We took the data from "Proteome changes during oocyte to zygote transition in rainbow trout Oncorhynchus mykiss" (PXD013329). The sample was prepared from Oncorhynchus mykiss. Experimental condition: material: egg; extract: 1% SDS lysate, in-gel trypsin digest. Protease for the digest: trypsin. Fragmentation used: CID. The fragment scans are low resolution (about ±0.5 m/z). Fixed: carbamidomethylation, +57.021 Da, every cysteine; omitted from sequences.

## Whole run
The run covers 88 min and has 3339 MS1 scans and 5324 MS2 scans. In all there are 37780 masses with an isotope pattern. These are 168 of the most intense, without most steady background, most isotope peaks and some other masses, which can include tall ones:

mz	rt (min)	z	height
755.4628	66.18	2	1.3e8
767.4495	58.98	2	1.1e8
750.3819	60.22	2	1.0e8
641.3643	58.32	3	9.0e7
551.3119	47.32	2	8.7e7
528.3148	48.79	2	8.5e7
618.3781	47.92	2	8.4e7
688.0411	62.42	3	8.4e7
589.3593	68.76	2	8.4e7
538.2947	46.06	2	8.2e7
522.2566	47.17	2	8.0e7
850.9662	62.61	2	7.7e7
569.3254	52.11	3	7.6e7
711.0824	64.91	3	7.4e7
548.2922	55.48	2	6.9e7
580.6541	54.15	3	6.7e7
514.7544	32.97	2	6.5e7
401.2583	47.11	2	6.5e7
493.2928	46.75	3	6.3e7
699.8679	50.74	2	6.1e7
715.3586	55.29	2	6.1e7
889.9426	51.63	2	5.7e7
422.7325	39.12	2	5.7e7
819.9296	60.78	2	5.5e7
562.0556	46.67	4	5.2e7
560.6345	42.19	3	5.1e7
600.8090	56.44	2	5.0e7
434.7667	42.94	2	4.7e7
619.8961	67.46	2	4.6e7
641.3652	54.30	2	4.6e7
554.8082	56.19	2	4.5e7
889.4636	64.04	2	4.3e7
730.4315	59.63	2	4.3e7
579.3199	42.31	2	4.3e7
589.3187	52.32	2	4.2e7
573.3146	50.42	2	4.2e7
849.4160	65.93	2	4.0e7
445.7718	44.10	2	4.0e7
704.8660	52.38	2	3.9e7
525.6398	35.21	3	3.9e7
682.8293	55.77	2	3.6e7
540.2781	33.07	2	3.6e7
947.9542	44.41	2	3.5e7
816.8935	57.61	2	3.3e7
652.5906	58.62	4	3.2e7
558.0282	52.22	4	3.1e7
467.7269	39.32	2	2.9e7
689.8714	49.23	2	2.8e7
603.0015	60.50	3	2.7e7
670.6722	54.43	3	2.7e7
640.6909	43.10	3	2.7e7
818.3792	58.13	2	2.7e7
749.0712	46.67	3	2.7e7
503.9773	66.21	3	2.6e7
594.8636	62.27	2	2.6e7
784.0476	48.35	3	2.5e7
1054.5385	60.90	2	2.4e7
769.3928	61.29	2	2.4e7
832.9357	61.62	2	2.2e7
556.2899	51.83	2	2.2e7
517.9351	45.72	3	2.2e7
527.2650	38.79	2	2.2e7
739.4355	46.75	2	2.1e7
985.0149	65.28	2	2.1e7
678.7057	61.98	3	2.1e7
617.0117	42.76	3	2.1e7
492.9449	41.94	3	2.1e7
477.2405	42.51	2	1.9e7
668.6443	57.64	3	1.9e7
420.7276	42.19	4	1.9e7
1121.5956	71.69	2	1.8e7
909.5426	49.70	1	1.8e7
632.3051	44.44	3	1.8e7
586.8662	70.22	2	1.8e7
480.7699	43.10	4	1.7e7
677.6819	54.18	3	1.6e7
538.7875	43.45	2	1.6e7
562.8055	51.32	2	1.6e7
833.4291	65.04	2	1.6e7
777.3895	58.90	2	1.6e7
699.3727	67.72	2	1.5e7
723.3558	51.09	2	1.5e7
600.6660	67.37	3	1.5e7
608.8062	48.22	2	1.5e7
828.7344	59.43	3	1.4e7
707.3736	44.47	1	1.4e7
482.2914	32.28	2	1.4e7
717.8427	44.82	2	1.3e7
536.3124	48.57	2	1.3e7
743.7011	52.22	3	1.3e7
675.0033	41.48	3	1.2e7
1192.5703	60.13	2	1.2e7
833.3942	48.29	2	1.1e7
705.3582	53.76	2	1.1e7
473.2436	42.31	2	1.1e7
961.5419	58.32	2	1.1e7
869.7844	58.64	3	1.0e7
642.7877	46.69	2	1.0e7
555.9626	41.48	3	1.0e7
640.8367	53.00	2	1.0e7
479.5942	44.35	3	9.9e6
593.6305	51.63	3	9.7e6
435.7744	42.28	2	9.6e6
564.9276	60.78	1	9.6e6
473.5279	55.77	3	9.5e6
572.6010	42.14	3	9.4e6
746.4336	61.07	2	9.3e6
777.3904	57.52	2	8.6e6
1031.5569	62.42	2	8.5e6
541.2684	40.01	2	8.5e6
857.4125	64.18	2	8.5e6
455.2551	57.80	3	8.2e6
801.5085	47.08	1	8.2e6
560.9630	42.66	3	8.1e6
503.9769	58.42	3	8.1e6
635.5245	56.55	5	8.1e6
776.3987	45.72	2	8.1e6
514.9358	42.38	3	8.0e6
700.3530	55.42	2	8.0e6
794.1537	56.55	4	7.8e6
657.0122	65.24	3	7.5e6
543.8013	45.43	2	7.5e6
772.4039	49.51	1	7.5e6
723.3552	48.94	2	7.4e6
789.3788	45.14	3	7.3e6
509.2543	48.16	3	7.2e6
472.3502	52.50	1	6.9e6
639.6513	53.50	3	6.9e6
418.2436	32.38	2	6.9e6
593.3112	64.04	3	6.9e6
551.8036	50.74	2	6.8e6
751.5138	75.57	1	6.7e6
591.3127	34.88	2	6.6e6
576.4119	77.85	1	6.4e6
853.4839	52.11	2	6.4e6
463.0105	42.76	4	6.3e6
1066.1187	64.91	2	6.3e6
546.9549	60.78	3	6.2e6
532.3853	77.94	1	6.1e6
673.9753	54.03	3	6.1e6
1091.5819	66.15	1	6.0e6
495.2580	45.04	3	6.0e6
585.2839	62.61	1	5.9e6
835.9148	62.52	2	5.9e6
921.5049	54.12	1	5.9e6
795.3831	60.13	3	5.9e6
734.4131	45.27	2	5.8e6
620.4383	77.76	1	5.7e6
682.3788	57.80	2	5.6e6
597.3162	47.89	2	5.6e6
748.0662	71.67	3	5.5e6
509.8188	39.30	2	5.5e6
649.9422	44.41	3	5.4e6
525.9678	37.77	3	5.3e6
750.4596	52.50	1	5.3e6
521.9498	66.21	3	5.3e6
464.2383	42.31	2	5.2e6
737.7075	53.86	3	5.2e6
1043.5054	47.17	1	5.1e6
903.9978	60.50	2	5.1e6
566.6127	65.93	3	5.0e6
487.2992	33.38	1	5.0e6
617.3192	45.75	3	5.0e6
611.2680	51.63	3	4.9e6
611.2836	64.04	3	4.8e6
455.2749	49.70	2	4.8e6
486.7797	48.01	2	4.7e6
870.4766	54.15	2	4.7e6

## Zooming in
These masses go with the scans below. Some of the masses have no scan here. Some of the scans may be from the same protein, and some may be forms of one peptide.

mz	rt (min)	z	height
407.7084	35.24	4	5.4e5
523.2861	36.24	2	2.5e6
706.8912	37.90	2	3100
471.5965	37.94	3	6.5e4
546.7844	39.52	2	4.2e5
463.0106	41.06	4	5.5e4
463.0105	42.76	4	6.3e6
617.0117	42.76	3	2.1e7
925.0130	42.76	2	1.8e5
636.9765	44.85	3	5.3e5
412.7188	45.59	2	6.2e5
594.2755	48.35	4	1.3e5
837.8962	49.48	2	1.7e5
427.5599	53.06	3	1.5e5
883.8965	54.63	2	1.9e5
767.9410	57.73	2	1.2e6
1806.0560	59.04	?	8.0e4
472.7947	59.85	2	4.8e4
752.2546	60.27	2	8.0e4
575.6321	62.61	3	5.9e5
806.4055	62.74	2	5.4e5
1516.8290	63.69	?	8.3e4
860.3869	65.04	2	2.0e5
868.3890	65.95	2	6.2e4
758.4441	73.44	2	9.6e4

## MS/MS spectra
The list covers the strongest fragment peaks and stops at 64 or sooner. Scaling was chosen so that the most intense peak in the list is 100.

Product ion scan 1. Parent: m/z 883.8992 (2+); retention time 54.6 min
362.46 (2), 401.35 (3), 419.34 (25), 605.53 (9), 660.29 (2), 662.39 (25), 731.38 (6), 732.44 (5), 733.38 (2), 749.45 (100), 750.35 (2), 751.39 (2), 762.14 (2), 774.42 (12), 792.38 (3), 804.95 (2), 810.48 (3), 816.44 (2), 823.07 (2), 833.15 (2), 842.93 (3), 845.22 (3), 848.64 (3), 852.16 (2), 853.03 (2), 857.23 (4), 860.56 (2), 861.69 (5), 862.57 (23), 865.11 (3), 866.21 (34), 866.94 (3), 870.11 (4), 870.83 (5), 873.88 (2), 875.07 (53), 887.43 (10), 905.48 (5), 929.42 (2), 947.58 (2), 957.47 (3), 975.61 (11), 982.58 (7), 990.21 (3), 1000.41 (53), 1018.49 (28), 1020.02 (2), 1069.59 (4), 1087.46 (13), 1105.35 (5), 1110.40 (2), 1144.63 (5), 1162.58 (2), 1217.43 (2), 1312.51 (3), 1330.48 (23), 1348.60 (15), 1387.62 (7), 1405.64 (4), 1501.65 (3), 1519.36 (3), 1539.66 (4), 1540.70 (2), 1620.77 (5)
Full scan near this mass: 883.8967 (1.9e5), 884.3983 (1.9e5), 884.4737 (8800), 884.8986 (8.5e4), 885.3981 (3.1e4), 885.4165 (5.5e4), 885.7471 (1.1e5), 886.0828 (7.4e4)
Match: unknown

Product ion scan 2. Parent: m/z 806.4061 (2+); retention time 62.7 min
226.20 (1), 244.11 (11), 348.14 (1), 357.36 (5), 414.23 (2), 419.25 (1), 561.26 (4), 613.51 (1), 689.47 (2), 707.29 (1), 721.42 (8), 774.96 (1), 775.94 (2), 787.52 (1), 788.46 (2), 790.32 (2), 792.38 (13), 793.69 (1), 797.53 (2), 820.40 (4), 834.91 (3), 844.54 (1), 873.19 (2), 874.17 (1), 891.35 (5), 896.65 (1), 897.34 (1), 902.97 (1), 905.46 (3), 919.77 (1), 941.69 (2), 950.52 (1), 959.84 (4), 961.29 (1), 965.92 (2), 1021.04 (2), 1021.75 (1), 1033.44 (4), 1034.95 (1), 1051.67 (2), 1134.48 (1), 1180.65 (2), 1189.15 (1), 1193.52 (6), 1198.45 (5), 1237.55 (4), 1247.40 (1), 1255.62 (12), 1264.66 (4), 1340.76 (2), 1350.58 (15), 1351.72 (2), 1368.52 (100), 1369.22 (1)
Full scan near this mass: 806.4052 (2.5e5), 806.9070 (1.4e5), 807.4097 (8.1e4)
Match: SFLACQIACFGIPK
Posterior probability: 99%
Protein: BPTI/Kunitz inhibitor domain-containing protein (GSONMT00020253001, A0A060YTG0)
Fragment matches: y2 244.11, y3 357.36, y4 414.23, y6 721.42, y7 792.38, precursor-H2O 2+ 797.53, b7 820.40, b8 891.35, y8 905.46, y10 1193.52, b10 1198.45, b11-H2O 1237.55, b11 1255.62, y11 1264.66, b12-H2O 1350.58, b12 1368.52

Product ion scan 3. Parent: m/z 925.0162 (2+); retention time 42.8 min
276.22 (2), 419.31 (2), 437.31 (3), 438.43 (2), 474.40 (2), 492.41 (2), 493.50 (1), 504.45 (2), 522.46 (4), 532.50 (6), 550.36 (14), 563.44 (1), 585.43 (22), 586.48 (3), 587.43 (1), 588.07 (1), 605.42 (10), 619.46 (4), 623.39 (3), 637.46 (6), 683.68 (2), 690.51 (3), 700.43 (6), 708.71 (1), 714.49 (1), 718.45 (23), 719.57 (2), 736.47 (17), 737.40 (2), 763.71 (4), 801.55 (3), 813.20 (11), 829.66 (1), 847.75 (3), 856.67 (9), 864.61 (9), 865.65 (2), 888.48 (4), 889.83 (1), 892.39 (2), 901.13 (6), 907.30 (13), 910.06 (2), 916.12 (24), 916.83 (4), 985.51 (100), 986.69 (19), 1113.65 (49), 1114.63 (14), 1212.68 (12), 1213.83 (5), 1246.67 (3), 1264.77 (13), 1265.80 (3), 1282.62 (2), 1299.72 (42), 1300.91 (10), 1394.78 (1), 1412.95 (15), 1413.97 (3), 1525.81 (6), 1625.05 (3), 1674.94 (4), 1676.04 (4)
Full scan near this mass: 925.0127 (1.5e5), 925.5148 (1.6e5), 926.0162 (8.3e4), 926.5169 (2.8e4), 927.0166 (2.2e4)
Match: HSVLISVKPSSEPAIER
Posterior probability: 99%
Protein: Phosvitin (A0A8K9WUJ9)
Fragment matches: b4-H2O 419.31, b4 437.31, a5 522.46, b5-H2O 532.50, b5 550.36, y5 585.43, y5 M+1 586.48, b6-H2O 619.46, b6 637.46, y6 714.49, b7-H2O 718.45, b7-H2O M+1 719.57, b7 736.47, b7 M+1 737.40, y14 2+ 763.71, y7 801.55, y15 2+ 813.20, y16 2+ 856.67, b8 864.61, b8 M+1 865.65, y8 888.48, precursor-H2O 2+ 916.12, y9 985.51, y9 M+1 986.69, y10 1113.65, y10 M+1 1114.63, y11 1212.68, y11 M+1 1213.83, b12-H2O 1246.67, b12 1264.77, b12 M+1 1265.80, y12 1299.72, y12 M+1 1300.91, y13-H2O 1394.78, y13 1412.95, y13 M+1 1413.97, y14 1525.81, y15 1625.05, b16 1674.94, b16 M+1 1676.04

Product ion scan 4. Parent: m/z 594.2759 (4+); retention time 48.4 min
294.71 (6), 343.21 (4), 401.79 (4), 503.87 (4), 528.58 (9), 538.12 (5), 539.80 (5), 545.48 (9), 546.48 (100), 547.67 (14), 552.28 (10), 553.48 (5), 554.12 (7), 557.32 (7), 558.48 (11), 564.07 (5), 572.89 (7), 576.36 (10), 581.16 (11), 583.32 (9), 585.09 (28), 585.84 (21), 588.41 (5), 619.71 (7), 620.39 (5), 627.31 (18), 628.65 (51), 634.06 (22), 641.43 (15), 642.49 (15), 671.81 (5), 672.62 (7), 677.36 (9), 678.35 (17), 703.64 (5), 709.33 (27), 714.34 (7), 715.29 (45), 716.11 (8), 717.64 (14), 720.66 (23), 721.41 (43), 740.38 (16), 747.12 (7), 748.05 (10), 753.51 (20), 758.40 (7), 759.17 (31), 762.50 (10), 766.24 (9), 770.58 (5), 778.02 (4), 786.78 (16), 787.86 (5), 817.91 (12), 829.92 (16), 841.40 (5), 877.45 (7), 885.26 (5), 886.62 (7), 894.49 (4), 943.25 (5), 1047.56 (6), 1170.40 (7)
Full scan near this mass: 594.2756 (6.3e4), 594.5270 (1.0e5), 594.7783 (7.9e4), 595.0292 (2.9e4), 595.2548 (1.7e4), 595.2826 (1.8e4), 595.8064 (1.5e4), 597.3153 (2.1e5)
Match: no peptide assigned

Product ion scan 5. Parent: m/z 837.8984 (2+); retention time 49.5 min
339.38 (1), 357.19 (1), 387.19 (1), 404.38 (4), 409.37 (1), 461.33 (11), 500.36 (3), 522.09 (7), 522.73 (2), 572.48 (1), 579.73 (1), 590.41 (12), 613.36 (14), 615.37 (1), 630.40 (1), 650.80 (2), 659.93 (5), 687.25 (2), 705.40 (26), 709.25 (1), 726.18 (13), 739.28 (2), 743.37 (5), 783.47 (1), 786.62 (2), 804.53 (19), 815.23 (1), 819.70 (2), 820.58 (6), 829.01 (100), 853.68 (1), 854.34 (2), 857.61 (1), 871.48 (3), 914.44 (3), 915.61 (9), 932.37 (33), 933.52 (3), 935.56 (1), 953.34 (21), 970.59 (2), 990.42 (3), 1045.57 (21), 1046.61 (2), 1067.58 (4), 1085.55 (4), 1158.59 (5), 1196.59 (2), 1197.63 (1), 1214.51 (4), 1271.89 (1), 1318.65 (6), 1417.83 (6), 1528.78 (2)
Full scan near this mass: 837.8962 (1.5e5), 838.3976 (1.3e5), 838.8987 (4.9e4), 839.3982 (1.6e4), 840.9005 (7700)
Match: QEVCLLQVDEGPCK
Posterior probability: 99%
Protein: BPTI/Kunitz inhibitor domain-containing protein (GSONMT00020253001, A0A060YTG0)
Fragment matches: y3 404.38, y4 461.33, b4-NH3 500.36, y5 590.41, b5-NH3 613.36, y11 2+ 659.93, y6-H2O 687.25, y6 705.40, b6-NH3 726.18, b6 743.37, y7 804.53, precursor-H2O 2+ 829.01, b7-NH3 854.34, b7 871.48, y8-H2O 914.44, y8-NH3 915.61, y8 932.37, y8 M+1 933.52, b8 970.59, y9 1045.57, y9 M+1 1046.61, b9-H2O 1067.58, b9 1085.55, y10 1158.59, b10 1214.51, y11 1318.65, y12 1417.83

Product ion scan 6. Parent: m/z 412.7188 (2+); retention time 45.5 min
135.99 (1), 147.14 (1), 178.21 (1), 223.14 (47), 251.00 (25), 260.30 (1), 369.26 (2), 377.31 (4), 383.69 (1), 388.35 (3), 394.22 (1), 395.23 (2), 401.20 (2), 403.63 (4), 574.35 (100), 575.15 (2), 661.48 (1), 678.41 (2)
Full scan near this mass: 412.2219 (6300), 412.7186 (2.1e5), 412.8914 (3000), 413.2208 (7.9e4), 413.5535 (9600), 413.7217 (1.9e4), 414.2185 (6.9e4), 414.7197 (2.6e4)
Match: unidentified

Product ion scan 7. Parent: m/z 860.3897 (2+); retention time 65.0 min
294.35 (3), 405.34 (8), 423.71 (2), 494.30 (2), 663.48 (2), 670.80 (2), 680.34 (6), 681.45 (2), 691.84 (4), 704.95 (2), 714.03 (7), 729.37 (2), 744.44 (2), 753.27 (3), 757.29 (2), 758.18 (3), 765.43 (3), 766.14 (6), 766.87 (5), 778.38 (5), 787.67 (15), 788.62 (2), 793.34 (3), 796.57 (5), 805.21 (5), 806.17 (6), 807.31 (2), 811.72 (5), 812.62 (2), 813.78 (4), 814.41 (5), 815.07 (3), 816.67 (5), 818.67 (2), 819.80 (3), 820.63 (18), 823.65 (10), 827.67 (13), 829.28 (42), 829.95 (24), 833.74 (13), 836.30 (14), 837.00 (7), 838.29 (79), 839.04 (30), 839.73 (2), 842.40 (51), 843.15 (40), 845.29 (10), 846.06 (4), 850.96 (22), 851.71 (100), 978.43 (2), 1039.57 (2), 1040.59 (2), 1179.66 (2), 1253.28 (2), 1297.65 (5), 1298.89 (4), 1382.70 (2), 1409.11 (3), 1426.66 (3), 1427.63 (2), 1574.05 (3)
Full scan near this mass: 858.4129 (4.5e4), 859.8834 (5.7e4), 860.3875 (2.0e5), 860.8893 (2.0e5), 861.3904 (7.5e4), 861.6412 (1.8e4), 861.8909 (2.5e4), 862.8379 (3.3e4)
Match: no confident match

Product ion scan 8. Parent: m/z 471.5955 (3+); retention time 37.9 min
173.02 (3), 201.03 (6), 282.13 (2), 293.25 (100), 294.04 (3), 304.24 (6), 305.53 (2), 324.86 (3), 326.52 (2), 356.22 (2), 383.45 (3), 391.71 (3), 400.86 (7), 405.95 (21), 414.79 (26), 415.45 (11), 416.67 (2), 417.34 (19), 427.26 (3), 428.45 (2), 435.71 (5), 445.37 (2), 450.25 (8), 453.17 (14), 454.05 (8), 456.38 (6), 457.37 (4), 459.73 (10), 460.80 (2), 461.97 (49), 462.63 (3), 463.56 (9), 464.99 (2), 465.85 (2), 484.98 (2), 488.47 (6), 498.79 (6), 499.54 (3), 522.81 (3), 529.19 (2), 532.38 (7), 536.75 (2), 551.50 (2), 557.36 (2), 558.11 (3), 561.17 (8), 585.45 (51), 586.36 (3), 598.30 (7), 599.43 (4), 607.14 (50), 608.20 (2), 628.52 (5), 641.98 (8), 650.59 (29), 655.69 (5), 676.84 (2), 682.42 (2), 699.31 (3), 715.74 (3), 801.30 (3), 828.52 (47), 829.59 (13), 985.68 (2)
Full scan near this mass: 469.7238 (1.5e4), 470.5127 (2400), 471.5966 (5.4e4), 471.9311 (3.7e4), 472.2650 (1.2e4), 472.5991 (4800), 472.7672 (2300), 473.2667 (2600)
Compared with scan 3, this peptide measures about 436.25 Da lighter. Recurring here: that scan's y5 and y9. Moved by the same mass: that scan's b12 to 828.52 (b8 here).
Match: ISVKPSSEPAIER
Posterior probability: 99%
Protein: Phosvitin (A0A8K9WUJ9)
Fragment matches: y5 2+ 293.25, y2 304.24, b8-H2O 2+ 405.95, b8 2+ 414.79, y3 417.34, b9 2+ 463.56, y4 488.47, y10 2+ 557.36, y5 585.45, y5 M+1 586.36, y11 2+ 607.14, y12 2+ 650.59, b7-NH3 682.42, b8 828.52, b8 M+1 829.59, y9 985.68

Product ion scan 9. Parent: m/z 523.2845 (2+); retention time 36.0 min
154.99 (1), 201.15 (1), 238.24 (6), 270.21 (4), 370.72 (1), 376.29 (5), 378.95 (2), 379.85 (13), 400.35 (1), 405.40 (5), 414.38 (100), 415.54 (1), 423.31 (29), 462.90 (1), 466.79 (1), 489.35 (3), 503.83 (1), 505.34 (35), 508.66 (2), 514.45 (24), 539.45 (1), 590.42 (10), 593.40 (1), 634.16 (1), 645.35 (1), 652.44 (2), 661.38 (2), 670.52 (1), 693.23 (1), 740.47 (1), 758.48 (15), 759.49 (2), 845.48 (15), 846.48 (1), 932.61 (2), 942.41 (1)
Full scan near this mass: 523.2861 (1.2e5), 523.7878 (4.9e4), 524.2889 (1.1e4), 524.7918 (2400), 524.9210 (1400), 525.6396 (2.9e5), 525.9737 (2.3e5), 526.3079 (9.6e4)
Match: LSSPATLNSR
Posterior probability: 95%
Protein: Trypsin (P00761, Sus scrofa), a common contaminant
Fragment matches: b3-H2O 270.21, y3 376.29, y7 2+ 379.85, y8-H2O 2+ 414.38, y8 2+ 423.31, y4 489.35, precursor-H2O 2+ 514.45, y5 590.42, y7 758.48, y7 M+1 759.49, y8 845.48, y8 M+1 846.48

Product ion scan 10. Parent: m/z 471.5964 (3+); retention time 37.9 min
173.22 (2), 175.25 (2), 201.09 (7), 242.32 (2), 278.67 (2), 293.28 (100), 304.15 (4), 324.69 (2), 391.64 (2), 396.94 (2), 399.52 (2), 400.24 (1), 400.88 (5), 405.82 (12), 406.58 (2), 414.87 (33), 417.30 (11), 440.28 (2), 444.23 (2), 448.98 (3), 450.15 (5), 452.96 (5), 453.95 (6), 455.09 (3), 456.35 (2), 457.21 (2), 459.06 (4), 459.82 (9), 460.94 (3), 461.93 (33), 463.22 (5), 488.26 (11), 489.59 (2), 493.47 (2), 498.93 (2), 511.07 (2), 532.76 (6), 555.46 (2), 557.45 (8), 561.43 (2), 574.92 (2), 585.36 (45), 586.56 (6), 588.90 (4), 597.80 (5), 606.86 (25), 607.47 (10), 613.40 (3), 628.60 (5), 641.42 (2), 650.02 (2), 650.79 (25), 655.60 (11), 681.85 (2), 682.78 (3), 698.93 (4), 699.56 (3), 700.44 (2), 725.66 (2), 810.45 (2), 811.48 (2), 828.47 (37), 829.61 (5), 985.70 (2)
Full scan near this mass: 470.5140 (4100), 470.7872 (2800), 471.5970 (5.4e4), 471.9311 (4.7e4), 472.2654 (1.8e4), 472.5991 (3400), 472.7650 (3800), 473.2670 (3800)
Same precursor as scan 8 and at about the same time. The peaks in common include that scan's y2, y3, y4, y5, y5 2+, y10 2+, y11 2+ and y12 2+.
Match: ISVKPSSEPAIER
Posterior probability: 99%
Protein: Phosvitin (A0A8K9WUJ9)
Fragment matches: a2 173.22, b2 201.09, y5 2+ 293.28, y2 304.15, b8-H2O 2+ 405.82, b8 2+ 414.87, y3 417.30, b9 2+ 463.22, y4 488.26, y9 2+ 493.47, y10 2+ 557.45, y5 585.36, y11 2+ 606.86, y12 2+ 650.79, b7 699.56, b8-H2O 810.45, b8 828.47, b8 M+1 829.61

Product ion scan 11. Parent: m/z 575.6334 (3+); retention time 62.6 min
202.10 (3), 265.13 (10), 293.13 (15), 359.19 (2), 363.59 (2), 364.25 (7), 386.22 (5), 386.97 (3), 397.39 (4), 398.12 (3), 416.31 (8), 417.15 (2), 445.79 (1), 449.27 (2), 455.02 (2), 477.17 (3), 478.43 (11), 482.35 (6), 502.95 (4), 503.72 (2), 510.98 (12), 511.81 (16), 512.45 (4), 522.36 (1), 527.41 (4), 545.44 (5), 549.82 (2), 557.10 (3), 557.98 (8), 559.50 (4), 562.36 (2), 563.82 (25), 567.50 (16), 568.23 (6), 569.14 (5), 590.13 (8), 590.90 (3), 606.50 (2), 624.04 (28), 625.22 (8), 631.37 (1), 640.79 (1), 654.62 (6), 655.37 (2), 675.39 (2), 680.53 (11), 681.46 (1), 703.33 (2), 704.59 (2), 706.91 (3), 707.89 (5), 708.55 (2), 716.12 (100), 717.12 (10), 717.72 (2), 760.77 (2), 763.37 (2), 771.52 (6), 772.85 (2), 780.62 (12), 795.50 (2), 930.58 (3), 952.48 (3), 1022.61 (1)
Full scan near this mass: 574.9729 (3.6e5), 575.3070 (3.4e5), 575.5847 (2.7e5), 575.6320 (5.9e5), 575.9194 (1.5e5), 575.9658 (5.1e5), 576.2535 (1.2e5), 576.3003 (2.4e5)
Match: unknown

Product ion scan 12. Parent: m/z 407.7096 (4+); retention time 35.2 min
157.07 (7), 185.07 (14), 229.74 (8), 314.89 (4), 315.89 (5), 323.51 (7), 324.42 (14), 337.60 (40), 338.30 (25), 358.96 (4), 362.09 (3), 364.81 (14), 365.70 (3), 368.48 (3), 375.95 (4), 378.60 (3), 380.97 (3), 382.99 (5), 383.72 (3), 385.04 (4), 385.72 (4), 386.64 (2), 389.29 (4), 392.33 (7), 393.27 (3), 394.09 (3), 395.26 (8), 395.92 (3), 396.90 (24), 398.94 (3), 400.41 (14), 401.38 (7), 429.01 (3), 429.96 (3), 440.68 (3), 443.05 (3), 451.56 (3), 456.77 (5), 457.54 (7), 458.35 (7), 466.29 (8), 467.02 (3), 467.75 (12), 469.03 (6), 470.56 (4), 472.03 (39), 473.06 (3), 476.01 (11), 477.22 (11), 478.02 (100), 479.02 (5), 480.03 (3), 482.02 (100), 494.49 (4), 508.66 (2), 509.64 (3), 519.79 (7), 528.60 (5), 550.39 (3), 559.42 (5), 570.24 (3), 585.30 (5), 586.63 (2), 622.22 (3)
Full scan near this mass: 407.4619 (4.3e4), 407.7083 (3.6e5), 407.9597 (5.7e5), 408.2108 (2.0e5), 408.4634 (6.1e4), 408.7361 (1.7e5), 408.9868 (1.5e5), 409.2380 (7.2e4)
Match: unknown

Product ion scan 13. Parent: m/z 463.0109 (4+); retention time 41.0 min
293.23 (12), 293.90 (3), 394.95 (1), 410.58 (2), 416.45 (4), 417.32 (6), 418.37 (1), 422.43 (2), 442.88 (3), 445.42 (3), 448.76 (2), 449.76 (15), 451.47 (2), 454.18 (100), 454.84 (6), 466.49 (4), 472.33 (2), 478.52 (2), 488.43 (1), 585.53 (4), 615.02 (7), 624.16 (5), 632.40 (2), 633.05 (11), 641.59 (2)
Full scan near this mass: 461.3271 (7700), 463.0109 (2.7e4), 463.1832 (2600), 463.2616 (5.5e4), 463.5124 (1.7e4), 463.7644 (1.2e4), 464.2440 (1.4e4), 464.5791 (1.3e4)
Match: no peptide assigned

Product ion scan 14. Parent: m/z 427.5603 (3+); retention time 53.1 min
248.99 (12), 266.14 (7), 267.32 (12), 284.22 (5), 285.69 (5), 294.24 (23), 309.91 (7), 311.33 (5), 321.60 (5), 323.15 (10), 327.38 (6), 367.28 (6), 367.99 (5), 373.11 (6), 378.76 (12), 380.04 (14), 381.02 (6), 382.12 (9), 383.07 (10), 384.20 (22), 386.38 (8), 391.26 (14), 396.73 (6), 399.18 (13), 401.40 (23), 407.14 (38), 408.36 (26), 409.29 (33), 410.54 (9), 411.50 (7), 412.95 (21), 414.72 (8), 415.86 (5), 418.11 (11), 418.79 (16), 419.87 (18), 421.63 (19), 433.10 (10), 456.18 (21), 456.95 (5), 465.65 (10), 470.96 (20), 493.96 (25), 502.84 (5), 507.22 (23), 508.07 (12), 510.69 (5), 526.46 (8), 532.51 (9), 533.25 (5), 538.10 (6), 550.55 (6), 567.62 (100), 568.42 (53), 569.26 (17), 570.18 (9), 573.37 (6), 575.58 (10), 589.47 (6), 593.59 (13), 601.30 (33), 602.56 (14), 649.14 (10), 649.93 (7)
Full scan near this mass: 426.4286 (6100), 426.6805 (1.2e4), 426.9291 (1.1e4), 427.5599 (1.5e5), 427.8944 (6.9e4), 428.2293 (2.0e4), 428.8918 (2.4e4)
Match: unassigned

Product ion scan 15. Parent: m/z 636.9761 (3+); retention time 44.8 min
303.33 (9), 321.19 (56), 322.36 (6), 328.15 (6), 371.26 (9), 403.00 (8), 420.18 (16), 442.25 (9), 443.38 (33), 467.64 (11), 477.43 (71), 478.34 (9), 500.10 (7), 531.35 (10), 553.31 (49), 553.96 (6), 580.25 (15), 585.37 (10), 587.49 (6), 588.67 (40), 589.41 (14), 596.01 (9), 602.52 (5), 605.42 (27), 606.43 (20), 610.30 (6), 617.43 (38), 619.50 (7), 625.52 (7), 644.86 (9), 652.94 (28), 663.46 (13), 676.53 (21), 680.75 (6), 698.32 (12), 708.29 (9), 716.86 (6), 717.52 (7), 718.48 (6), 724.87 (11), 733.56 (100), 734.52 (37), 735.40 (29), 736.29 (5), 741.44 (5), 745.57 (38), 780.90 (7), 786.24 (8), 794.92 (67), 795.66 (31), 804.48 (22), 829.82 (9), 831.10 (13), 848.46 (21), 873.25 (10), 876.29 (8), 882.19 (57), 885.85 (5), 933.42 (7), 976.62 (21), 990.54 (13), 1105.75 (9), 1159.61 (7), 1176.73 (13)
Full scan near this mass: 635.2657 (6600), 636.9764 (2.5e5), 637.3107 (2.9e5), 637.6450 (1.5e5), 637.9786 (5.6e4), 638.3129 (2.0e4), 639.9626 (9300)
Match: not identified

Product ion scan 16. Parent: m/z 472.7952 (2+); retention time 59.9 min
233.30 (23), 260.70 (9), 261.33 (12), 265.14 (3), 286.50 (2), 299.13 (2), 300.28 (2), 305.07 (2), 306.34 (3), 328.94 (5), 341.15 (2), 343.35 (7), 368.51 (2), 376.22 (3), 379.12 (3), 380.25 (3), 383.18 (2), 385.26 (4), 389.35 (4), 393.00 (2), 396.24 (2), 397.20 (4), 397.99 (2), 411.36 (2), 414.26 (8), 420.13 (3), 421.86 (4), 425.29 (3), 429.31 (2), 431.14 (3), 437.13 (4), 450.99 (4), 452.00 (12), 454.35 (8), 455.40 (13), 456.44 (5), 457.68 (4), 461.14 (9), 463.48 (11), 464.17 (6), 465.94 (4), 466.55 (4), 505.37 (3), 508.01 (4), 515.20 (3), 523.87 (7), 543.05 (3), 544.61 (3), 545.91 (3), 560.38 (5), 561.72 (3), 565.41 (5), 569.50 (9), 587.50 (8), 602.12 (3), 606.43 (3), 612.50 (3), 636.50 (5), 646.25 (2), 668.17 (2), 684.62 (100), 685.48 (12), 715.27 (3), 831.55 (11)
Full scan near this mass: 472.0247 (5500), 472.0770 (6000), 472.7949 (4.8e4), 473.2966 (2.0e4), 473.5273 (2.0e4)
Match: IFDLLPVK
Posterior probability: 65%
Protein: Alpha-2-macroglobulin-like (LOC118936592, A0A8C7WD40), if the peptide is right
Fragment matches: a2 233.30, b2 261.33, y3 343.35, b3 376.22, y5 569.50, y6 684.62, y6 M+1 685.48, y7 831.55

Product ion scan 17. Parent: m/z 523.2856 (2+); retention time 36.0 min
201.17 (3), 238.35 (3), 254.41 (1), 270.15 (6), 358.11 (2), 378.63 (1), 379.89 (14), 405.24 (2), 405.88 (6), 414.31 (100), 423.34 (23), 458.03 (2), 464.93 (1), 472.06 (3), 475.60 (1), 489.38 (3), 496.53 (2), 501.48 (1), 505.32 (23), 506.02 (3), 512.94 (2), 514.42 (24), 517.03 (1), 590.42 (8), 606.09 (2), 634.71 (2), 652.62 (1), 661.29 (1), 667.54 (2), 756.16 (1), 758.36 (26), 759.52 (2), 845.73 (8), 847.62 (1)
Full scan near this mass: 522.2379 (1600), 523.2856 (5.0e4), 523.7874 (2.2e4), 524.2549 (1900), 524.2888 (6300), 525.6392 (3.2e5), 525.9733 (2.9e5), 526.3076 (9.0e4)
Same precursor as scan 9 and at about the same time. Shared peaks include scan 9's y4, y5, y7, y7 2+ and y8 2+.
Match: LSSPATLNSR
Posterior probability: 85%
Protein: Trypsin (P00761, Sus scrofa), a common contaminant
Fragment matches: b2 201.17, b3-H2O 270.15, y7 2+ 379.89, y8-H2O 2+ 414.31, y8 2+ 423.34, y4 489.38, precursor-H2O 2+ 514.42, y5 590.42, y7 758.36, y7 M+1 759.52

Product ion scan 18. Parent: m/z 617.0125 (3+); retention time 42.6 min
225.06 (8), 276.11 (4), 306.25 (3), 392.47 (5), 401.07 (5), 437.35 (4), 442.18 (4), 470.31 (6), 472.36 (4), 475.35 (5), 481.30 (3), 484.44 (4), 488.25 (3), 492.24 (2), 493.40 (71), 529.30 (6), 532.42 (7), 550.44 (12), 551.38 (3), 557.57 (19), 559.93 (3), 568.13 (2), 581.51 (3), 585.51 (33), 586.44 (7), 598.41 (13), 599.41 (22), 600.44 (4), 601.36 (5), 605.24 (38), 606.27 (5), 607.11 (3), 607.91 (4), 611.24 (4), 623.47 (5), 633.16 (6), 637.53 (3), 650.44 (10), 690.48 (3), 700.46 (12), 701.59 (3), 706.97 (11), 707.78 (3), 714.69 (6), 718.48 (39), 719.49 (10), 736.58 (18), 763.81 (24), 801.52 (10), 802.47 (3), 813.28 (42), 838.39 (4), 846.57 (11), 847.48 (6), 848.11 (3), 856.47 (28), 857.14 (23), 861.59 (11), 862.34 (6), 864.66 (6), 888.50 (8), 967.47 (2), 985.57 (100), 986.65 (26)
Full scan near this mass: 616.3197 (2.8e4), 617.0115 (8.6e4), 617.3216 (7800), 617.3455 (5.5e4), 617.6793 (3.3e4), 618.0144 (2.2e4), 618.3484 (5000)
Same neutral mass as scan 3, in a different charge state and at about the same time. Shared peaks include that scan's b8, y5, y7, y8, y9, y14 2+, y15 2+ and y16 2+.
Match: HSVLISVKPSSEPAIER
Posterior probability: 99%
Protein: Phosvitin (A0A8K9WUJ9)
Fragment matches: b3-H2O 306.25, b4 437.35, y9 2+ 493.40, b5-H2O 532.42, b5 550.44, b5 M+1 551.38, y10 2+ 557.57, y5 585.51, y5 M+1 586.44, b6 637.53, y12 2+ 650.44, y13 2+ 706.97, b7-H2O 718.48, b7-H2O M+1 719.49, b7 736.58, y14 2+ 763.81, y7 801.52, y7 M+1 802.47, y15 2+ 813.28, b8-H2O 846.57, b8-H2O M+1 847.48, y16 2+ 856.47, b8 864.66, y8 888.50, y9 985.57, y9 M+1 986.65

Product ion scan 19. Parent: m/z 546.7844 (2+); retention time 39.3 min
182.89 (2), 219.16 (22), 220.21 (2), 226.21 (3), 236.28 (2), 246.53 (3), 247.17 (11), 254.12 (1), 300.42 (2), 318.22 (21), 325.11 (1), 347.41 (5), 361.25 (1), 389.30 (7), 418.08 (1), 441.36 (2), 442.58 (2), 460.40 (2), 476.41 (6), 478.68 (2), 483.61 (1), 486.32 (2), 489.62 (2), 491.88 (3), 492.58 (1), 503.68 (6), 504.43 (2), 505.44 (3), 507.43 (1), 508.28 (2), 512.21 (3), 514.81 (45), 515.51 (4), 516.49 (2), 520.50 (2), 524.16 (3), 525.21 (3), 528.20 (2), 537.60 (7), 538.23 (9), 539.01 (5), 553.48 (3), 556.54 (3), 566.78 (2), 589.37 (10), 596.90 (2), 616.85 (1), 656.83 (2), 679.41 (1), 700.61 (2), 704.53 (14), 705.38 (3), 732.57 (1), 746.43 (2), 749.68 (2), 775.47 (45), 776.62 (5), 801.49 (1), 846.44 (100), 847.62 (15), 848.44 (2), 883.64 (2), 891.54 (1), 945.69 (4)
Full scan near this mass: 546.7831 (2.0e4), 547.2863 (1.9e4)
Match: unassigned

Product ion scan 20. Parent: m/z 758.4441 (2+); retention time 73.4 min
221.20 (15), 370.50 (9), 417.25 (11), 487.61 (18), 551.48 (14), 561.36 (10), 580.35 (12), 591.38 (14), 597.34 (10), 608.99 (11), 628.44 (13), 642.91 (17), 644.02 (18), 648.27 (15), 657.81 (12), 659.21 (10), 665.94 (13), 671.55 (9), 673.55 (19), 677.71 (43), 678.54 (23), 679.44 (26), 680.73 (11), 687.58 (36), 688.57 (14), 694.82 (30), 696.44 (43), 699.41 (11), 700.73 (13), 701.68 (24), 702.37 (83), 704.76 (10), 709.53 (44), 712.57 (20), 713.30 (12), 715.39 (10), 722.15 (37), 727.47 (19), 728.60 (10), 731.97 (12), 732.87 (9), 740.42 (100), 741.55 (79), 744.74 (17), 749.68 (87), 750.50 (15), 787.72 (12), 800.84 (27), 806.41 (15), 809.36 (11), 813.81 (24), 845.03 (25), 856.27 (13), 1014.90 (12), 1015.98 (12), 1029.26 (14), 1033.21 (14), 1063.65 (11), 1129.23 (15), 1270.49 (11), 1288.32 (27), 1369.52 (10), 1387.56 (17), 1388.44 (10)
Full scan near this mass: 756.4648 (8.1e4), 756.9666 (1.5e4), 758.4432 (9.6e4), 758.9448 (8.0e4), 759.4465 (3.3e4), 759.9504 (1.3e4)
Match: no peptide assigned

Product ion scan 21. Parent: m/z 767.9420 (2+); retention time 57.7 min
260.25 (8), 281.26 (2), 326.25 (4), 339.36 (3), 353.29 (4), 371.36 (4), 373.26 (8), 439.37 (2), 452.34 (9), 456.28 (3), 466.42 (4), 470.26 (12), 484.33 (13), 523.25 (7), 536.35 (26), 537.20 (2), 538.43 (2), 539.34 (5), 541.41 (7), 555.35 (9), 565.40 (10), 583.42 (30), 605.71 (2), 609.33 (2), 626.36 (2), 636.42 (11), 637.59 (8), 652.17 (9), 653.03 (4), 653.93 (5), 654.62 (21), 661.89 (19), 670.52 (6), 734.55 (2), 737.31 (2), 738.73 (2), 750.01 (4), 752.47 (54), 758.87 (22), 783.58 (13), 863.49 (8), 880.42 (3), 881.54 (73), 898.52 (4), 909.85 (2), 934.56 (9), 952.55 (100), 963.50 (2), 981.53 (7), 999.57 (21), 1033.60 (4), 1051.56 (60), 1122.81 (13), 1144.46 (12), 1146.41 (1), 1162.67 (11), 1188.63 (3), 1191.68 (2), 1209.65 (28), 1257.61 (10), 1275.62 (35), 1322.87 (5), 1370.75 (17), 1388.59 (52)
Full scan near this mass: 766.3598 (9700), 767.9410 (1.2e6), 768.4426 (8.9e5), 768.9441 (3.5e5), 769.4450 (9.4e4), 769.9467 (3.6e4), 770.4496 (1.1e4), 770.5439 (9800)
Match: not identified

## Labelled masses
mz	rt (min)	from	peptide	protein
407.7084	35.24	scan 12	unknown	-
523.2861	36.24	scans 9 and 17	LSSPATLNSR	Trypsin (P00761) of Sus scrofa, a contaminant
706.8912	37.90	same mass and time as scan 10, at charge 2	ISVKPSSEPAIER	Phosvitin (A0A8K9WUJ9)
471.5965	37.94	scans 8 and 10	ISVKPSSEPAIER	Phosvitin (A0A8K9WUJ9)
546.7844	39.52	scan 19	unknown	-
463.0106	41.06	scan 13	unknown	-
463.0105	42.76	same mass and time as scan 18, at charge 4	HSVLISVKPSSEPAIER	Phosvitin (A0A8K9WUJ9)
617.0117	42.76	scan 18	HSVLISVKPSSEPAIER	Phosvitin (A0A8K9WUJ9)
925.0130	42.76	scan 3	HSVLISVKPSSEPAIER	Phosvitin (A0A8K9WUJ9)
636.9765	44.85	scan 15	unknown	-
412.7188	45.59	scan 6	unknown	-
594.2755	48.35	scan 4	unknown	-
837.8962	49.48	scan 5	QEVCLLQVDEGPCK	BPTI/Kunitz inhibitor domain-containing protein (A0A060YTG0)
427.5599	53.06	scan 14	unknown	-
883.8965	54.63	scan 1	unknown	-
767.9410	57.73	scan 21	unknown	-
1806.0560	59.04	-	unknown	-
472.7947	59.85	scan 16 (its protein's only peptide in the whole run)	IFDLLPVK (uncertain)	Alpha-2-macroglobulin-like (A0A8C7WD40), if the peptide is right (rests on one peptide)
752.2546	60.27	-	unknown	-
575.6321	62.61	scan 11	unknown	-
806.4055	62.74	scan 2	SFLACQIACFGIPK	BPTI/Kunitz inhibitor domain-containing protein (A0A060YTG0)
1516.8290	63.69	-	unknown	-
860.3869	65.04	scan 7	unknown	-
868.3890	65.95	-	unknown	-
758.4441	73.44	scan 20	unknown	-

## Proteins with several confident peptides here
- Scans 2 and 5: 2 peptides of BPTI/Kunitz inhibitor domain-containing protein (GSONMT00020253001, A0A060YTG0). These scans cover residues 25-38 and 70-83 of its 159 residues.
- Scans 3, 8, 10 and 18: 2 peptides of Phosvitin (A0A8K9WUJ9). These scans cover residues 1001-1017 of its 1620 residues.